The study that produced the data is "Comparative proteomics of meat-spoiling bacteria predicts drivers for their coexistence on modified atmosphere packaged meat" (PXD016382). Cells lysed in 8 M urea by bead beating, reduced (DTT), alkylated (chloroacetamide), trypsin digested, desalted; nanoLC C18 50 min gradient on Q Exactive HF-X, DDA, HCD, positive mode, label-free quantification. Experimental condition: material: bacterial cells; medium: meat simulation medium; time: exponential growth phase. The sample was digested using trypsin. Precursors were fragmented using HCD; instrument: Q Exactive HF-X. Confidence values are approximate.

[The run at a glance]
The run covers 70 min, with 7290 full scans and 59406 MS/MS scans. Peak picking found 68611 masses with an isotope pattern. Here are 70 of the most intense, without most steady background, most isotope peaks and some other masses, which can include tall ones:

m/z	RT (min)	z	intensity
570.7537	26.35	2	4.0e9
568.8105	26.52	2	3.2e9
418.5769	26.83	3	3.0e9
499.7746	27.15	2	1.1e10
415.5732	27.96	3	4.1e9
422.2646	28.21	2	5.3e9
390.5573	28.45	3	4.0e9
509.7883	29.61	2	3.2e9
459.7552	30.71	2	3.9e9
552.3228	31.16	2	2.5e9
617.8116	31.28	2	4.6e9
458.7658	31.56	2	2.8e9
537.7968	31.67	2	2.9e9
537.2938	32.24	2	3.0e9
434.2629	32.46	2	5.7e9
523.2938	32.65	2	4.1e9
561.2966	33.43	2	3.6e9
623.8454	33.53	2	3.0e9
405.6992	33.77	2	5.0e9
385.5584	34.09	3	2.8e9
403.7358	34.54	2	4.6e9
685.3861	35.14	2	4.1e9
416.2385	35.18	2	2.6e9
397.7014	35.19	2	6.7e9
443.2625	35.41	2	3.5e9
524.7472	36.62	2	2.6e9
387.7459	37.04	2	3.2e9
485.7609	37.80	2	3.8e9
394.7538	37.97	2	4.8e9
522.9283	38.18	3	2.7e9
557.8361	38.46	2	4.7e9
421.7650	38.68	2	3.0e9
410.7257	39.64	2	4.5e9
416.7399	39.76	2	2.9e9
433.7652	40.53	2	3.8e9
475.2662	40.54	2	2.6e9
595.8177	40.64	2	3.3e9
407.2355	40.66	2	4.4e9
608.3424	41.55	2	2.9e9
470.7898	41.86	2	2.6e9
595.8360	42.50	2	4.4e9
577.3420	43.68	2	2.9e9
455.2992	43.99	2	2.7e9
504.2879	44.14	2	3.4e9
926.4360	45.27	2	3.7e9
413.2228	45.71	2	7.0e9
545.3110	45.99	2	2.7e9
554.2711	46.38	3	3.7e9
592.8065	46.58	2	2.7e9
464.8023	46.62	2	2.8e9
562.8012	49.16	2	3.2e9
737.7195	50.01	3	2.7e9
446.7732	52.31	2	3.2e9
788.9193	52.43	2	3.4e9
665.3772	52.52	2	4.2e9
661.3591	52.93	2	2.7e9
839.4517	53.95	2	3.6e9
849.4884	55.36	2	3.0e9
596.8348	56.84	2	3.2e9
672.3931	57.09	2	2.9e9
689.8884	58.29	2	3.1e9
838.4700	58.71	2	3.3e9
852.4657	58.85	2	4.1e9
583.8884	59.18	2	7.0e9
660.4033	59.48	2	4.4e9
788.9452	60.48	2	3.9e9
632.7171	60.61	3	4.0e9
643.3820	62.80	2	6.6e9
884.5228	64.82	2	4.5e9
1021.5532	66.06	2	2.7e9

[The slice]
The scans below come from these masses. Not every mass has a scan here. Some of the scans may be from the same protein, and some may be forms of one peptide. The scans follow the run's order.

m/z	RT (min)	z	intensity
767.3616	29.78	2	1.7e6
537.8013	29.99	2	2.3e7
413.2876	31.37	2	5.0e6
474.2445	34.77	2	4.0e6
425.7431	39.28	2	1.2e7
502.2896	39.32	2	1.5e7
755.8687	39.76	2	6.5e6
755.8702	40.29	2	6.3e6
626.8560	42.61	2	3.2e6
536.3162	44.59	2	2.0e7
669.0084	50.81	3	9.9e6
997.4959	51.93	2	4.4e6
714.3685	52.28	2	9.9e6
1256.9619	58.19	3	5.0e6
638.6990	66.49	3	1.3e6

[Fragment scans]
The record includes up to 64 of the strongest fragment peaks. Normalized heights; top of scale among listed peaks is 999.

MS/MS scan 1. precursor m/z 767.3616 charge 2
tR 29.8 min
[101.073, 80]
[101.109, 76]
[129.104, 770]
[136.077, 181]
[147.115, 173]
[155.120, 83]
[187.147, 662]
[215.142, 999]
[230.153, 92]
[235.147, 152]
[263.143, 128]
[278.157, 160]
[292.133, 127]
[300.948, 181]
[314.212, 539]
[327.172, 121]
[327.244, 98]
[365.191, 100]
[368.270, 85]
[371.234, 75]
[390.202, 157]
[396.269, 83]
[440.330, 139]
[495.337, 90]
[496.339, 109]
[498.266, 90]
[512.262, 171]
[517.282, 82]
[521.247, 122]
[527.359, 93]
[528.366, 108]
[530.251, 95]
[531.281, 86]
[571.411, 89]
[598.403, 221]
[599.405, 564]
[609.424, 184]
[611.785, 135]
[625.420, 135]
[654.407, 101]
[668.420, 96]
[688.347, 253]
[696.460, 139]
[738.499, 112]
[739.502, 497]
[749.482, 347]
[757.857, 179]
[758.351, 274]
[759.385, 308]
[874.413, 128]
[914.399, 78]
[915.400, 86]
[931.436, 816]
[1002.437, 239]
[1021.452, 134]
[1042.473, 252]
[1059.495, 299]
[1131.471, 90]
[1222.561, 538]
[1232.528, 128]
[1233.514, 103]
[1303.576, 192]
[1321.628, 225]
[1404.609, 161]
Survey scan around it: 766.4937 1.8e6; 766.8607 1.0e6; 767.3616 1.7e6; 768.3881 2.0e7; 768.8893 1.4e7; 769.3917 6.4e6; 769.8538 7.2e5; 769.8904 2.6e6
Matches:
1. KTATESSSNDFSMK with an M+1 precursor (confidence 90%)
Peak labels: 101.109 = a1, 129.104 = y1-H2O, 147.115 = y1, 230.153 = b2, 278.157 = y2, 365.191 = y3, 512.262 = y4, 531.281 = b5, 757.857 = p-H2O 2+, 758.351 = p-NH3 2+, 915.400 = y8, 1002.437 = y9, 1021.452 = b10, 1131.471 = y10, 1232.528 = y11, 1303.576 = y12, 1404.609 = y13

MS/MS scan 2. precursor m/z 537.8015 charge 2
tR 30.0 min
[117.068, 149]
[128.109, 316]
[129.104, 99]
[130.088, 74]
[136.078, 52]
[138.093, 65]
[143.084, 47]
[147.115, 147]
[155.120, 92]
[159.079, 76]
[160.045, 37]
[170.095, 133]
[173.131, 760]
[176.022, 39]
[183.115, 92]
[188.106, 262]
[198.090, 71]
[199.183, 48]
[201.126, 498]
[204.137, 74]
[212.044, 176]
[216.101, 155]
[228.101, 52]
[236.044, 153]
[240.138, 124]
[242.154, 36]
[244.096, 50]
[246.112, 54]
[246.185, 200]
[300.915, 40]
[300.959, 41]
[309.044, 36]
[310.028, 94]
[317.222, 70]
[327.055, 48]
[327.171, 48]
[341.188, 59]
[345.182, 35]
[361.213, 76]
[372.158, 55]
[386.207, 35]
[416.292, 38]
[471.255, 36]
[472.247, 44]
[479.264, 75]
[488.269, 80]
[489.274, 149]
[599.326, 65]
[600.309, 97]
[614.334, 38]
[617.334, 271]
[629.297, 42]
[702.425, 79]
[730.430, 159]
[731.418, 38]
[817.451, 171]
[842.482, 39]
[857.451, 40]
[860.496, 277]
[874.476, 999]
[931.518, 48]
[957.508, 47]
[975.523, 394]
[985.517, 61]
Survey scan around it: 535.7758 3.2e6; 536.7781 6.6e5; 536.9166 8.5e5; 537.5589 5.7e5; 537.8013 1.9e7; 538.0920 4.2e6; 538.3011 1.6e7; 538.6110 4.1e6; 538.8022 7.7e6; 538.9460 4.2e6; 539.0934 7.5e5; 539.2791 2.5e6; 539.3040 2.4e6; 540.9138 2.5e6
Matches:
1. VTGSIQQDVK (confidence 99%)
Peak labels: 129.104 = y1-H2O, 130.088 = y1-NH3, 147.115 = y1, 159.079 = internal-TG, 173.131 = a2, 183.115 = b2-H2O, 201.126 = b2, 216.101 = internal-QD-CO, 228.101 = internal-TGS-H2O, 240.138 = b3-H2O, 242.154 = internal-IQ, 244.096 = internal-QD, 246.112 = internal-TGS, 246.185 = y2, 327.171 = b4-H2O, 345.182 = b4, 361.213 = y3, 372.158 = internal-QQD, 386.207 = internal-GSIQ, 472.247 = y4-NH3, 479.264 = y9-H2O 2+, 488.269 = y9 2+, 489.274 = y4, 599.326 = y5-H2O, 600.309 = y5-NH3, 617.334 = y5, 817.451 = y7, 857.451 = y8-NH3, 874.476 = y8, 957.508 = y9-H2O, 975.523 = y9

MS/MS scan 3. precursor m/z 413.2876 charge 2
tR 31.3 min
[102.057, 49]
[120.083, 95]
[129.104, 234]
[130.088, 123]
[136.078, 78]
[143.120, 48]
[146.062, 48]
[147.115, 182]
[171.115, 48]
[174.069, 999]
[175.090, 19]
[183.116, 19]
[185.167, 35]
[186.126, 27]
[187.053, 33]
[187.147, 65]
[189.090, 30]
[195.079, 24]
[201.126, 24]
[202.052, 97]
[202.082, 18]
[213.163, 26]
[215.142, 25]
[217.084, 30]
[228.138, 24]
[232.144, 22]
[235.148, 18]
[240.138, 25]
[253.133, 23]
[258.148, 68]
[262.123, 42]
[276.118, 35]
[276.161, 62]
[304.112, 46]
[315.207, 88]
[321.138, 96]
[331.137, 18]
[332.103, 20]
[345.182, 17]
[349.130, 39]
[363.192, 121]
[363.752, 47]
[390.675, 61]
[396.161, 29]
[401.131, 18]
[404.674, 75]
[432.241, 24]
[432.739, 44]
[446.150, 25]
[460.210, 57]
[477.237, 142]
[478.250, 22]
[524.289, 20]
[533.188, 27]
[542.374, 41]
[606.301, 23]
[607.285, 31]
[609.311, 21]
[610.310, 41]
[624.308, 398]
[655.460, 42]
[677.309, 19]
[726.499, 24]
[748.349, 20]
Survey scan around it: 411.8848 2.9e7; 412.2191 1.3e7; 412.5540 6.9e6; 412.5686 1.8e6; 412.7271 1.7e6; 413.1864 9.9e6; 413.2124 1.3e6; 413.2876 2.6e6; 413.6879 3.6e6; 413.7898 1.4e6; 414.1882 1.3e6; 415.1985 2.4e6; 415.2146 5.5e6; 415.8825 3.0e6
Matches:
1. VAIKVPAK (confidence 99%)
Peak labels: 129.104 = y1-H2O, 130.088 = y1-NH3, 143.120 = a2, 147.115 = y1, 171.115 = b2, 201.126 = y2-NH3, 315.207 = y3, 363.752 = y7 2+, 542.374 = y5, 655.460 = y6, 726.499 = y7

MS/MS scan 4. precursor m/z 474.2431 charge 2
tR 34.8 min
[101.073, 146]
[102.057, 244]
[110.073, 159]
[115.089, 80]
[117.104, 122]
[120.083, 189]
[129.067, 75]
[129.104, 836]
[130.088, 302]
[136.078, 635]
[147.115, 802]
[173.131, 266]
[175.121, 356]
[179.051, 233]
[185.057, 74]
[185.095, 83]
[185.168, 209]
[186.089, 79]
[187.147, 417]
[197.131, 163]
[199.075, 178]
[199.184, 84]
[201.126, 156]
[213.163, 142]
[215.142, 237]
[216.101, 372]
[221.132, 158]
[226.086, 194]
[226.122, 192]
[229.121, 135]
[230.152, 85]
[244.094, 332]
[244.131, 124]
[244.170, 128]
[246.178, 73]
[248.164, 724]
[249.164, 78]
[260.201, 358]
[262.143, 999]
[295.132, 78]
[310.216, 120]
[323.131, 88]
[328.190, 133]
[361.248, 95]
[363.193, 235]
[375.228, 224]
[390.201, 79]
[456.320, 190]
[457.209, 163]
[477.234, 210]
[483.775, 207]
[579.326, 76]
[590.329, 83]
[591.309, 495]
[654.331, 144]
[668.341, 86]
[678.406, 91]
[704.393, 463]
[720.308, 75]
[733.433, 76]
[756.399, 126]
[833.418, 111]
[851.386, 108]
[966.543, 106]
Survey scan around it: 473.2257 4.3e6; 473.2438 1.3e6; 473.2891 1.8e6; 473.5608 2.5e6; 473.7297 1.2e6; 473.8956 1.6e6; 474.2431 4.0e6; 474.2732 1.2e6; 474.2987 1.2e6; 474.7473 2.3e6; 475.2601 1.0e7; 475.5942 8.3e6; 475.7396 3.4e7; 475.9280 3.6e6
Matches:
1. NELDIDTK (confidence 99%)
Peak labels: 102.057 = imm(E), 129.104 = y1-H2O, 130.088 = y1-NH3, 147.115 = y1, 216.101 = a2, 226.086 = b2-H2O, 230.152 = y2-H2O, 244.094 = b2, 248.164 = y2, 363.193 = y3, 591.309 = y5, 704.393 = y6

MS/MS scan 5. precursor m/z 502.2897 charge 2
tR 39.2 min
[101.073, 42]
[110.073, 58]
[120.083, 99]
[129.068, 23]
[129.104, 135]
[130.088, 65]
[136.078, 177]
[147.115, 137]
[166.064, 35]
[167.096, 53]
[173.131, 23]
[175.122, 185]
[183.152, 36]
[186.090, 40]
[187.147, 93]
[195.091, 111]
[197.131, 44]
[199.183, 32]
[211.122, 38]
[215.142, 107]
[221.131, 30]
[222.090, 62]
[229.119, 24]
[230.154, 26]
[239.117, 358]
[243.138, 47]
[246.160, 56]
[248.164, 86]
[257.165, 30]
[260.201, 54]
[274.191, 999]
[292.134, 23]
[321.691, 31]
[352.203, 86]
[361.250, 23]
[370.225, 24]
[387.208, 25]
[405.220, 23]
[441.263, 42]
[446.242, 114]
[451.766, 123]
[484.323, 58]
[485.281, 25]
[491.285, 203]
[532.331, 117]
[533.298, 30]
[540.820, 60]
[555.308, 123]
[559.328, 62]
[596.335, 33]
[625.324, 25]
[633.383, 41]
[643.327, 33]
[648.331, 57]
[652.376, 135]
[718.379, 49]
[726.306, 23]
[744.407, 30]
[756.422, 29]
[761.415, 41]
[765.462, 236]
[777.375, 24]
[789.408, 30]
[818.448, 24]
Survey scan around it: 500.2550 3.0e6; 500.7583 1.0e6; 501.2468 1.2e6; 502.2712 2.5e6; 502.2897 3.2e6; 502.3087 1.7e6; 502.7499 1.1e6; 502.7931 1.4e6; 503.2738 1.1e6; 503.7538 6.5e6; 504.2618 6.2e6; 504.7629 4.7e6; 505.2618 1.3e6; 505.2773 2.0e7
Matches:
1. THLGSFLTK (confidence 99%)
Peak labels: 110.073 = imm(H), 120.083 = imm(F), 129.104 = y1-H2O, 130.088 = y1-NH3, 147.115 = y1, 211.122 = a2, 230.154 = y2-H2O, 239.117 = b2, 248.164 = y2, 292.134 = internal-GSF, 352.203 = b3, 361.250 = y3, 405.220 = internal-LGSF, 451.766 = y8 2+, 625.324 = b6-H2O, 643.327 = b6, 652.376 = y6, 756.422 = b7, 765.462 = y7

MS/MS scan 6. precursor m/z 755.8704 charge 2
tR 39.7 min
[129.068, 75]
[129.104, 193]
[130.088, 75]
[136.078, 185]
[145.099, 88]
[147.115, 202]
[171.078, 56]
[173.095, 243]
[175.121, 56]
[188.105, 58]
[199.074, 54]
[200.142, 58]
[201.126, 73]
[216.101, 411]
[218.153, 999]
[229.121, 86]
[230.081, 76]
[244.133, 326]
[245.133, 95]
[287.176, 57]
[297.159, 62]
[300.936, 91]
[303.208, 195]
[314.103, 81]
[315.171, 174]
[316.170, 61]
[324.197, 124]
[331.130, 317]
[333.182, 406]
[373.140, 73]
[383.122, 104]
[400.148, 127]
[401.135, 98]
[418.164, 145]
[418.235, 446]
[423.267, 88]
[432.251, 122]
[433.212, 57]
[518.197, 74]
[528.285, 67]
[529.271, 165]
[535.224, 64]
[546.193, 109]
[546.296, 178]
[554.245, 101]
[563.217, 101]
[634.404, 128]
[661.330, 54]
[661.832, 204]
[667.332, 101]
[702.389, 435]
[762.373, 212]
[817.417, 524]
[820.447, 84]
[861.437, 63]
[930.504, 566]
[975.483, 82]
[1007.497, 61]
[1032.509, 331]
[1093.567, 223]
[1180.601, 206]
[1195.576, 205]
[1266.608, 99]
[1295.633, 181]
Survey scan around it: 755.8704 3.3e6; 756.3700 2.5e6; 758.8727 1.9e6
Matches:
1. TNDSYLDGVQN[Deamidated]GVK (confidence 99%)
Peak labels: 129.104 = y1-H2O, 130.088 = y1-NH3, 136.078 = imm(Y), 147.115 = y1, 188.105 = a2, 199.074 = b2-NH3, 201.126 = internal-LD-CO, 216.101 = b2, 229.121 = internal-LD, 230.081 = internal-ND, 303.208 = y3, 314.103 = b3-NH3, 331.130 = b3, 400.148 = b4-H2O, 401.135 = b4-NH3, 418.164 = b4, 418.235 = y4, 529.271 = y5-NH3, 546.296 = y5, 563.217 = b5-H2O, 702.389 = y7, 817.417 = y8, 930.504 = y9, 1093.567 = y10, 1180.601 = y11, 1295.633 = y12

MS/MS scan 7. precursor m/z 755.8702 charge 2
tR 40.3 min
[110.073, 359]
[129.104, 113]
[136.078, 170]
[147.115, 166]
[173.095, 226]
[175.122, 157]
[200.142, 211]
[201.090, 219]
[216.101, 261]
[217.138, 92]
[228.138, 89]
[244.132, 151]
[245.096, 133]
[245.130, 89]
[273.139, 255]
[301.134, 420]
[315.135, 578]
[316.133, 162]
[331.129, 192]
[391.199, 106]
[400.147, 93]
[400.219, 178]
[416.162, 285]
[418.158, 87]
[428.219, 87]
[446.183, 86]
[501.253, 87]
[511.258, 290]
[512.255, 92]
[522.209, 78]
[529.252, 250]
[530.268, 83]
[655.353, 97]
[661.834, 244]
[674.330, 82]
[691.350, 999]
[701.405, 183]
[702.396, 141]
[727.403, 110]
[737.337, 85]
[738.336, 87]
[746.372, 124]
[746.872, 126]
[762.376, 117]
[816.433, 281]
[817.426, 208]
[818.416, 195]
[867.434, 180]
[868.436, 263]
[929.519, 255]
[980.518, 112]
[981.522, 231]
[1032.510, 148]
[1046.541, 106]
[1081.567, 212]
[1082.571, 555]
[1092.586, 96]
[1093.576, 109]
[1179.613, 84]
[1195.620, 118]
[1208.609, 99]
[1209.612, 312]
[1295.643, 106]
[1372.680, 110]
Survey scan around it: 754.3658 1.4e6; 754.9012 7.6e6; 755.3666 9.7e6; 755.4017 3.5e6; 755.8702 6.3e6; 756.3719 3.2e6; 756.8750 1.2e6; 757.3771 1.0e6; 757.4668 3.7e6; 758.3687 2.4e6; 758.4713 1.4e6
Matches:
1. TNDSYLDGVQNGVK with an M+1 precursor (confidence 90%)
Peak labels: 129.104 = y1-H2O, 136.078 = imm(Y), 147.115 = y1, 216.101 = b2, 331.129 = b3, 701.405 = y7, 746.372 = p-H2O 2+, 746.872 = p-H2O 2+ 13C, 816.433 = y8, 929.519 = y9, 1092.586 = y10, 1179.613 = y11

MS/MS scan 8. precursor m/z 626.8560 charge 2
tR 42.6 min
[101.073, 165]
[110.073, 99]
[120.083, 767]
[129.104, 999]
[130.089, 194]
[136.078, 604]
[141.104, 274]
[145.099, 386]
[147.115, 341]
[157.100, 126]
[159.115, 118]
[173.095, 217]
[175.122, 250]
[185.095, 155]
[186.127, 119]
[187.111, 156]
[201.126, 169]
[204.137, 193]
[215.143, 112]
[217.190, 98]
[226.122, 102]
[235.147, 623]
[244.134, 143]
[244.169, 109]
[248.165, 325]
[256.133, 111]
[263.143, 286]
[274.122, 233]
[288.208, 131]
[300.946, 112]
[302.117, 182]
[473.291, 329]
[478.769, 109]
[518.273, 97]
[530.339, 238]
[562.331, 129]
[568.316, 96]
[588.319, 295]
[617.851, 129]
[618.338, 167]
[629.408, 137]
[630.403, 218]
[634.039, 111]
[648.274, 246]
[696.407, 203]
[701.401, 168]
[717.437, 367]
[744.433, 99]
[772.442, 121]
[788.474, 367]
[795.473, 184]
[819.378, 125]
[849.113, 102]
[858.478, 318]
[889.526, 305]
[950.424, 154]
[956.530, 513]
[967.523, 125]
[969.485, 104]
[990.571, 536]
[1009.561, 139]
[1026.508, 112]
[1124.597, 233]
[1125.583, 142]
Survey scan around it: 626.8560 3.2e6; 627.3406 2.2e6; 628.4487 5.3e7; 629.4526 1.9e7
Matches:
1. VYTTASGTLALR (confidence 90%)
2. KDDVVTFSITK (confidence 5%)
Different peptides fit this precursor.
Peak labels for the leading candidate: 136.078 = imm(Y), 175.122 = y1, 235.147 = a2, 263.143 = b2, 288.208 = y2, 518.273 = b5-H2O, 568.316 = y11-H2O 2+, 617.851 = p-H2O 2+, 630.403 = y6, 717.437 = y7, 788.474 = y8, 889.526 = y9, 990.571 = y10

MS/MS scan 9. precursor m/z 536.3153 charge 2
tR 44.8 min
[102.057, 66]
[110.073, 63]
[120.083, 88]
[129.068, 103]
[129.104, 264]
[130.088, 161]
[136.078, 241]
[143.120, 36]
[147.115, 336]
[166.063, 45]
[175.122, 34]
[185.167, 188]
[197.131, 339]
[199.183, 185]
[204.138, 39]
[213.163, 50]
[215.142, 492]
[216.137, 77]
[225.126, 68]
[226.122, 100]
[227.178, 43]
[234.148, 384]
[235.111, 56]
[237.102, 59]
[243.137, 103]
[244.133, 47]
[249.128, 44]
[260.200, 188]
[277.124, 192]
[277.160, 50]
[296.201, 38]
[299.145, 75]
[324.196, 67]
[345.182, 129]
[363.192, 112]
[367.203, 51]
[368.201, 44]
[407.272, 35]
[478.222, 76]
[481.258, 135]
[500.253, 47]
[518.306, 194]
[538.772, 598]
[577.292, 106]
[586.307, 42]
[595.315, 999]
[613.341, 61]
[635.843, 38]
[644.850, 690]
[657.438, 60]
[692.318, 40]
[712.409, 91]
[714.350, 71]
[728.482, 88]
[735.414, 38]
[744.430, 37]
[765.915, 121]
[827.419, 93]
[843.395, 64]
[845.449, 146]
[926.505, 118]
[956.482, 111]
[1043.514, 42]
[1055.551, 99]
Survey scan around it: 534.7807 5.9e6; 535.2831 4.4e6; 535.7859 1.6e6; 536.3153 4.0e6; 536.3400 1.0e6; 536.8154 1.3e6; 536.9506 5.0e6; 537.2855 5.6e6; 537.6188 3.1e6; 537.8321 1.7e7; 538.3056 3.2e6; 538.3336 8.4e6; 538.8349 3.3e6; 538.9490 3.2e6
Matches: no reliable match

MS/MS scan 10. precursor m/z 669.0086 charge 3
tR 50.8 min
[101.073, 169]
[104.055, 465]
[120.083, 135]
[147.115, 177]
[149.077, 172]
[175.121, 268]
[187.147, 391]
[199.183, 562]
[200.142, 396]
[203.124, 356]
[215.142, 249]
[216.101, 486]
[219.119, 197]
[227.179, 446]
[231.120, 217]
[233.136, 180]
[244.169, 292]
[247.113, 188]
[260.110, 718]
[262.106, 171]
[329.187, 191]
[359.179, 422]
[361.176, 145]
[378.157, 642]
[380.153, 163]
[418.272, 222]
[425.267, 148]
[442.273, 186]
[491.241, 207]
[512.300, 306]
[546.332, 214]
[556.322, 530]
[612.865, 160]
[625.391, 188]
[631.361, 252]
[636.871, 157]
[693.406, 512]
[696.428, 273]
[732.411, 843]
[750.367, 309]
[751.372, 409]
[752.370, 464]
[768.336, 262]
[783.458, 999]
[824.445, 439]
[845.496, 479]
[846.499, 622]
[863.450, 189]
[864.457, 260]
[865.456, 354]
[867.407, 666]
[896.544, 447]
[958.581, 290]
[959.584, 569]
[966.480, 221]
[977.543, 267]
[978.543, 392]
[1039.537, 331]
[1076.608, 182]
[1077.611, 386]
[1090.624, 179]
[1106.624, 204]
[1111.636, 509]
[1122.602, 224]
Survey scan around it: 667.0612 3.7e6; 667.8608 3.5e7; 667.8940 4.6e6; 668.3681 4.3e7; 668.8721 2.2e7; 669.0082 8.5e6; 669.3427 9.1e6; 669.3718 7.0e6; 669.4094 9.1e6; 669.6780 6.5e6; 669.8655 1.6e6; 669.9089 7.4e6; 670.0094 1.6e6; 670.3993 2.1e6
Matches:
1. NINSHSDVVSQMFQGTIK (confidence 90%)
Peak labels: 101.073 = imm(Q), 104.055 = imm(M), 120.083 = imm(F), 147.115 = y1, 200.142 = a2, 418.272 = y4, 546.332 = y5, 693.406 = y6, 768.336 = b7, 824.445 = y7, 867.407 = b8, 966.480 = b9, 1039.537 = y9
Further peaks fit a co-eluting peptide: LLSQLSALSHIR (2+, m/z 669.41): 175.121 = y1, 227.179 = b2, 425.267 = y3, 442.273 = b4, 512.300 = y4, 625.391 = y5, 696.428 = y6, 783.458 = y7, 896.544 = y8, 1111.636 = y10

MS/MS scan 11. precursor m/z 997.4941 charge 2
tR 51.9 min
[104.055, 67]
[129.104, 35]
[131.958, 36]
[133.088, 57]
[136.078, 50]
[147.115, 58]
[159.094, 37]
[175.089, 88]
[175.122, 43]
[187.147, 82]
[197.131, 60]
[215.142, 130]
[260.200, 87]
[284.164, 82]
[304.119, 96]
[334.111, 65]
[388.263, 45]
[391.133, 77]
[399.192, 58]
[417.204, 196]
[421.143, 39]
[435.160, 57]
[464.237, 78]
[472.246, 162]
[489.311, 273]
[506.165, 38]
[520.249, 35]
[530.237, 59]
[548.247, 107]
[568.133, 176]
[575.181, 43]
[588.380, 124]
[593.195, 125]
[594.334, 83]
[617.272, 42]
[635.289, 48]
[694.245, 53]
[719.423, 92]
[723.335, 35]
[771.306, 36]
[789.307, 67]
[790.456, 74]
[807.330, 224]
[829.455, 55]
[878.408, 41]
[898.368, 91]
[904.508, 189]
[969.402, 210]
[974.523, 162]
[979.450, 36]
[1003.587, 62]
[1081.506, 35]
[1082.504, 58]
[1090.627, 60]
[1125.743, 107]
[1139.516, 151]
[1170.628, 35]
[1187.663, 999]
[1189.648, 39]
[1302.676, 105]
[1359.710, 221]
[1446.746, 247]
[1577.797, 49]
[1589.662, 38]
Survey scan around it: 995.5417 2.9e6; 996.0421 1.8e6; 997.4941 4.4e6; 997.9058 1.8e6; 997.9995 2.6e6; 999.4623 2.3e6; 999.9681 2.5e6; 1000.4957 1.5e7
Matches:
1. LTSDMSGDPSVNAMVTQLK (confidence 99%)
Peak labels: 104.055 = imm(M), 129.104 = y1-H2O, 147.115 = y1, 187.147 = a2, 197.131 = b2-H2O, 215.142 = b2, 260.200 = y2, 284.164 = b3-H2O, 304.119 = internal-TSD, 334.111 = internal-SDM, 388.263 = y3, 391.133 = internal-DMSG, 399.192 = b4-H2O, 417.204 = b4, 421.143 = internal-SDMS, 435.160 = internal-TSDM, 489.311 = y4, 520.249 = a5, 530.237 = b5-H2O, 548.247 = b5, 588.380 = y5, 594.334 = y11 2+, 617.272 = b6-H2O, 719.423 = y6, 790.456 = y7, 807.330 = b8, 904.508 = y8, 1170.628 = y11-NH3, 1187.663 = y11, 1359.710 = y13, 1446.746 = y14, 1577.797 = y15

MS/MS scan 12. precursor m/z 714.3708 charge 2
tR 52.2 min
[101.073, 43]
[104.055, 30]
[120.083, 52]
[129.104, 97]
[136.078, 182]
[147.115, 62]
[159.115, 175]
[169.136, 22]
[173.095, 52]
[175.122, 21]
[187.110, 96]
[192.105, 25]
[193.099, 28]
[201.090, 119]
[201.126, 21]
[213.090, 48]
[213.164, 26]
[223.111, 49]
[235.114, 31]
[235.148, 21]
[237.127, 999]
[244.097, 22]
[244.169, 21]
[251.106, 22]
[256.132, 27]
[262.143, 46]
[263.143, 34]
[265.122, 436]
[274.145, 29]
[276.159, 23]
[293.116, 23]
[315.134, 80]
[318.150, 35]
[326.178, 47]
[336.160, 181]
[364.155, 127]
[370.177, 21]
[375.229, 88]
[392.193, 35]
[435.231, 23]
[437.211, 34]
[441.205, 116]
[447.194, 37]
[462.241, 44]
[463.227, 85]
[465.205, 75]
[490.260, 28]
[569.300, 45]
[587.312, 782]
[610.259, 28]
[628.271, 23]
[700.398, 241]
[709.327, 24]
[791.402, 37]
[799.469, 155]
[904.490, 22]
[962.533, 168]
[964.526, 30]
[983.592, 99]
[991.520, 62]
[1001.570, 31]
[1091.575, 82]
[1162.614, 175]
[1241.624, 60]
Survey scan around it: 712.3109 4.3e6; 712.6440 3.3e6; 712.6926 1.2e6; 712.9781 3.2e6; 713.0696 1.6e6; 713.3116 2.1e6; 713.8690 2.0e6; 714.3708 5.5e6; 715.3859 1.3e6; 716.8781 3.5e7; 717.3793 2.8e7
Matches:
1. TYAEYVIPDLDK with an M+1 precursor (confidence 99%)
Peak labels: 129.104 = y1-H2O, 136.078 = imm(Y), 147.115 = y1, 173.095 = internal-AE-CO, 201.090 = internal-AE, 213.090 = internal-PD, 213.164 = internal-VI, 235.148 = internal-YV-CO, 237.127 = a2, 262.143 = y2, 263.143 = internal-YV, 265.122 = b2, 293.116 = internal-EY, 318.150 = b3-H2O, 326.178 = internal-IPD, 336.160 = b3, 364.155 = internal-YAE, 375.229 = y3, 437.211 = a4, 441.205 = internal-PDLD, 447.194 = b4-H2O, 463.227 = internal-AEYV, 465.205 = b4, 490.260 = y4, 569.300 = y5-H2O, 587.312 = y5, 610.259 = b5-H2O, 628.271 = b5, 700.398 = y6, 709.327 = b6-H2O, 799.469 = y7, 962.533 = y8, 1091.575 = y9, 1162.614 = y10

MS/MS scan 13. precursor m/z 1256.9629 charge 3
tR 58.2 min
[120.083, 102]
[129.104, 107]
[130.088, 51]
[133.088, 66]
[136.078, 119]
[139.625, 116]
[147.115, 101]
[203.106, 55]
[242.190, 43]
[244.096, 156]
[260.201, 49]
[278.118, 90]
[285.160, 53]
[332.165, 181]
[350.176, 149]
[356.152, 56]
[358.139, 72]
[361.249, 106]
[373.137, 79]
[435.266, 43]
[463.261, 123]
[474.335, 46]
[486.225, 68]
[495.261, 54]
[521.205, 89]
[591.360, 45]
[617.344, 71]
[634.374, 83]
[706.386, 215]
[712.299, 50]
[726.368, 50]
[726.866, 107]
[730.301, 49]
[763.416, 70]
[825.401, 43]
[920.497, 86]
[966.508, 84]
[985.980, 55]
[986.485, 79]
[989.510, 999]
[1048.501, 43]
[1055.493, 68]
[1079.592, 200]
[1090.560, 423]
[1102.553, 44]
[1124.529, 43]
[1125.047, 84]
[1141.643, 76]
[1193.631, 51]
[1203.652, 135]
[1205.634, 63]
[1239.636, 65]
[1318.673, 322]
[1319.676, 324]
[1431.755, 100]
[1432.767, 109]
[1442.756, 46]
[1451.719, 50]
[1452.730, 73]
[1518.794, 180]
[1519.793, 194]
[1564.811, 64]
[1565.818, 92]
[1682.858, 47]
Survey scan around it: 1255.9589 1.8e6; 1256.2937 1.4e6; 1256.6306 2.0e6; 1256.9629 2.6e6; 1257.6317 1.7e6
Matches:
1. TTFIKDPYINEELYNENYSIDLTPEEC[Carbamidomethyl]LTIK with an M+3 precursor (confidence 90%)
Peak labels: 120.083 = imm(F), 129.104 = y1-H2O, 130.088 = y1-NH3, 136.078 = imm(Y), 147.115 = y1, 203.106 = b2, 242.190 = y2-H2O, 244.096 = internal-NE, 260.201 = y2, 278.118 = internal-YN, 332.165 = b3-H2O, 350.176 = b3, 356.152 = internal-PEE, 358.139 = internal-NEN, 361.249 = y3, 373.137 = internal-NEE, 435.266 = a4, 463.261 = b4, 474.335 = y4, 486.225 = internal-INEE, 495.261 = y8 2+, 521.205 = internal-YNEN, 591.360 = b5, 617.344 = y5-NH3, 634.374 = y5, 706.386 = b6, 726.368 = b12 2+, 726.866 = b12 2+ 13C, 763.416 = y6, 966.508 = b8, 985.980 = b16 2+, 986.485 = b16 2+ 13C, 989.510 = y8, 1079.592 = b9, 1090.560 = y9, 1193.631 = b10, 1203.652 = y10, 1318.673 = y11, 1319.676 = y11 13C, 1431.755 = y12, 1432.767 = y12 13C, 1451.719 = b12, 1452.730 = b12 13C, 1518.794 = y13, 1519.793 = y13 13C, 1564.811 = b13, 1565.818 = b13 13C

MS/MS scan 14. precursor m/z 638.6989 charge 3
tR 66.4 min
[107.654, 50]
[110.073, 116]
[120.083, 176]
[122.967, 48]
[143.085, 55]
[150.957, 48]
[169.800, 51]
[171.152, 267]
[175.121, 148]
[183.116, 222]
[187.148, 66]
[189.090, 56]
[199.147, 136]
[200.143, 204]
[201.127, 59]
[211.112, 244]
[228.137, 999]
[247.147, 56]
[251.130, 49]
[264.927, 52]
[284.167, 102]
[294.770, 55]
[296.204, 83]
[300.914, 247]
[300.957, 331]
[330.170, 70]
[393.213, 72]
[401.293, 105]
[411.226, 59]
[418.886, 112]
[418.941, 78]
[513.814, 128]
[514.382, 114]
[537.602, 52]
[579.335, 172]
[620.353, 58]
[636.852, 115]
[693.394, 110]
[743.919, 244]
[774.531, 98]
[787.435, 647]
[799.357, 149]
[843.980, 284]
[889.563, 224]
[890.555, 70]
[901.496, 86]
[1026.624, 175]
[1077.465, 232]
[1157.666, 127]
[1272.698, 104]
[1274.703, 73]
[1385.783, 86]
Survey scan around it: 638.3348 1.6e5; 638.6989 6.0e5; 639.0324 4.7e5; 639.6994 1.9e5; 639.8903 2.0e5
Matches:
1. LNISTLDMHDFIILLR (confidence 99%)
Peak labels: 110.073 = imm(H), 120.083 = imm(F), 175.121 = y1, 183.116 = internal-IS-H2O, 189.090 = internal-ST, 200.143 = a2, 201.127 = internal-IS, 211.112 = b2-NH3, 228.137 = b2, 330.170 = internal-TLD, 401.293 = y3, 411.226 = b4-NH3, 513.814 = y8 2+, 514.382 = y4, 579.335 = y9 2+, 636.852 = y10 2+, 693.394 = y11 2+, 743.919 = y12 2+, 774.531 = y6, 787.435 = y13 2+, 843.980 = y14 2+, 889.563 = y7, 1026.624 = y8, 1157.666 = y9, 1272.698 = y10, 1385.783 = y11

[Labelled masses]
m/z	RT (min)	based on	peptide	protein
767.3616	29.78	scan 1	KTATESSSNDFSMK with an M+1 precursor	Lipoprotein (A0A1D2K100)
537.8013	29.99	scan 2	VTGSIQQDVK	Lipoprotein (A0A1D2K100)
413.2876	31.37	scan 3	VAIKVPAK	Lipoprotein (A0A1D2K100)
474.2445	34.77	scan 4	NELDIDTK	Lipoprotein (A0A1D2K100)
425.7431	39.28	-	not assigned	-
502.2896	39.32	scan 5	THLGSFLTK	Uncharacterized protein (A0A291KI06)
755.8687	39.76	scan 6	TNDSYLDGVQN[Deamidated]GVK	Uncharacterized protein (A0A291KI06)
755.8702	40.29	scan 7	TNDSYLDGVQNGVK with an M+1 precursor	Uncharacterized protein (A0A291KI06)
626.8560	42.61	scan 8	VYTTASGTLALR	Uncharacterized protein (A0A291BW23)
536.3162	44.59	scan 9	not assigned	-
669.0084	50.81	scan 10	NINSHSDVVSQMFQGTIK	Uncharacterized protein (A0A291KI06)
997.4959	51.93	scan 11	LTSDMSGDPSVNAMVTQLK	Lipoprotein (A0A1D2K100)
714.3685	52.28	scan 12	TYAEYVIPDLDK with an M+1 precursor	Lipoprotein (A0A1D2K100)
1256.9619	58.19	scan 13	TTFIKDPYINEELYNENYSIDLTPEEC[Carbamidomethyl]LTIK with an M+3 precursor	Uncharacterized protein (A0A291KI06)
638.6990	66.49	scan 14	LNISTLDMHDFIILLR	Uncharacterized protein (A0A291KI06)

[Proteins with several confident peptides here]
- Scans 1, 2, 3, 4, 11 and 12: 6 peptides of Lipoprotein (CNY62_07430, A0A1D2K100). These scans cover residues 34-47, 53-71, 75-84, 154-161, 218-229 and 283-290 of its 372 residues.
- Scans 5, 6, 7, 10, 13 and 14: 5 peptides of Uncharacterized protein (CNY62_09890, A0A291KI06). These scans cover residues 117-134, 252-291, 299-312 and 326-341 of its 390 residues.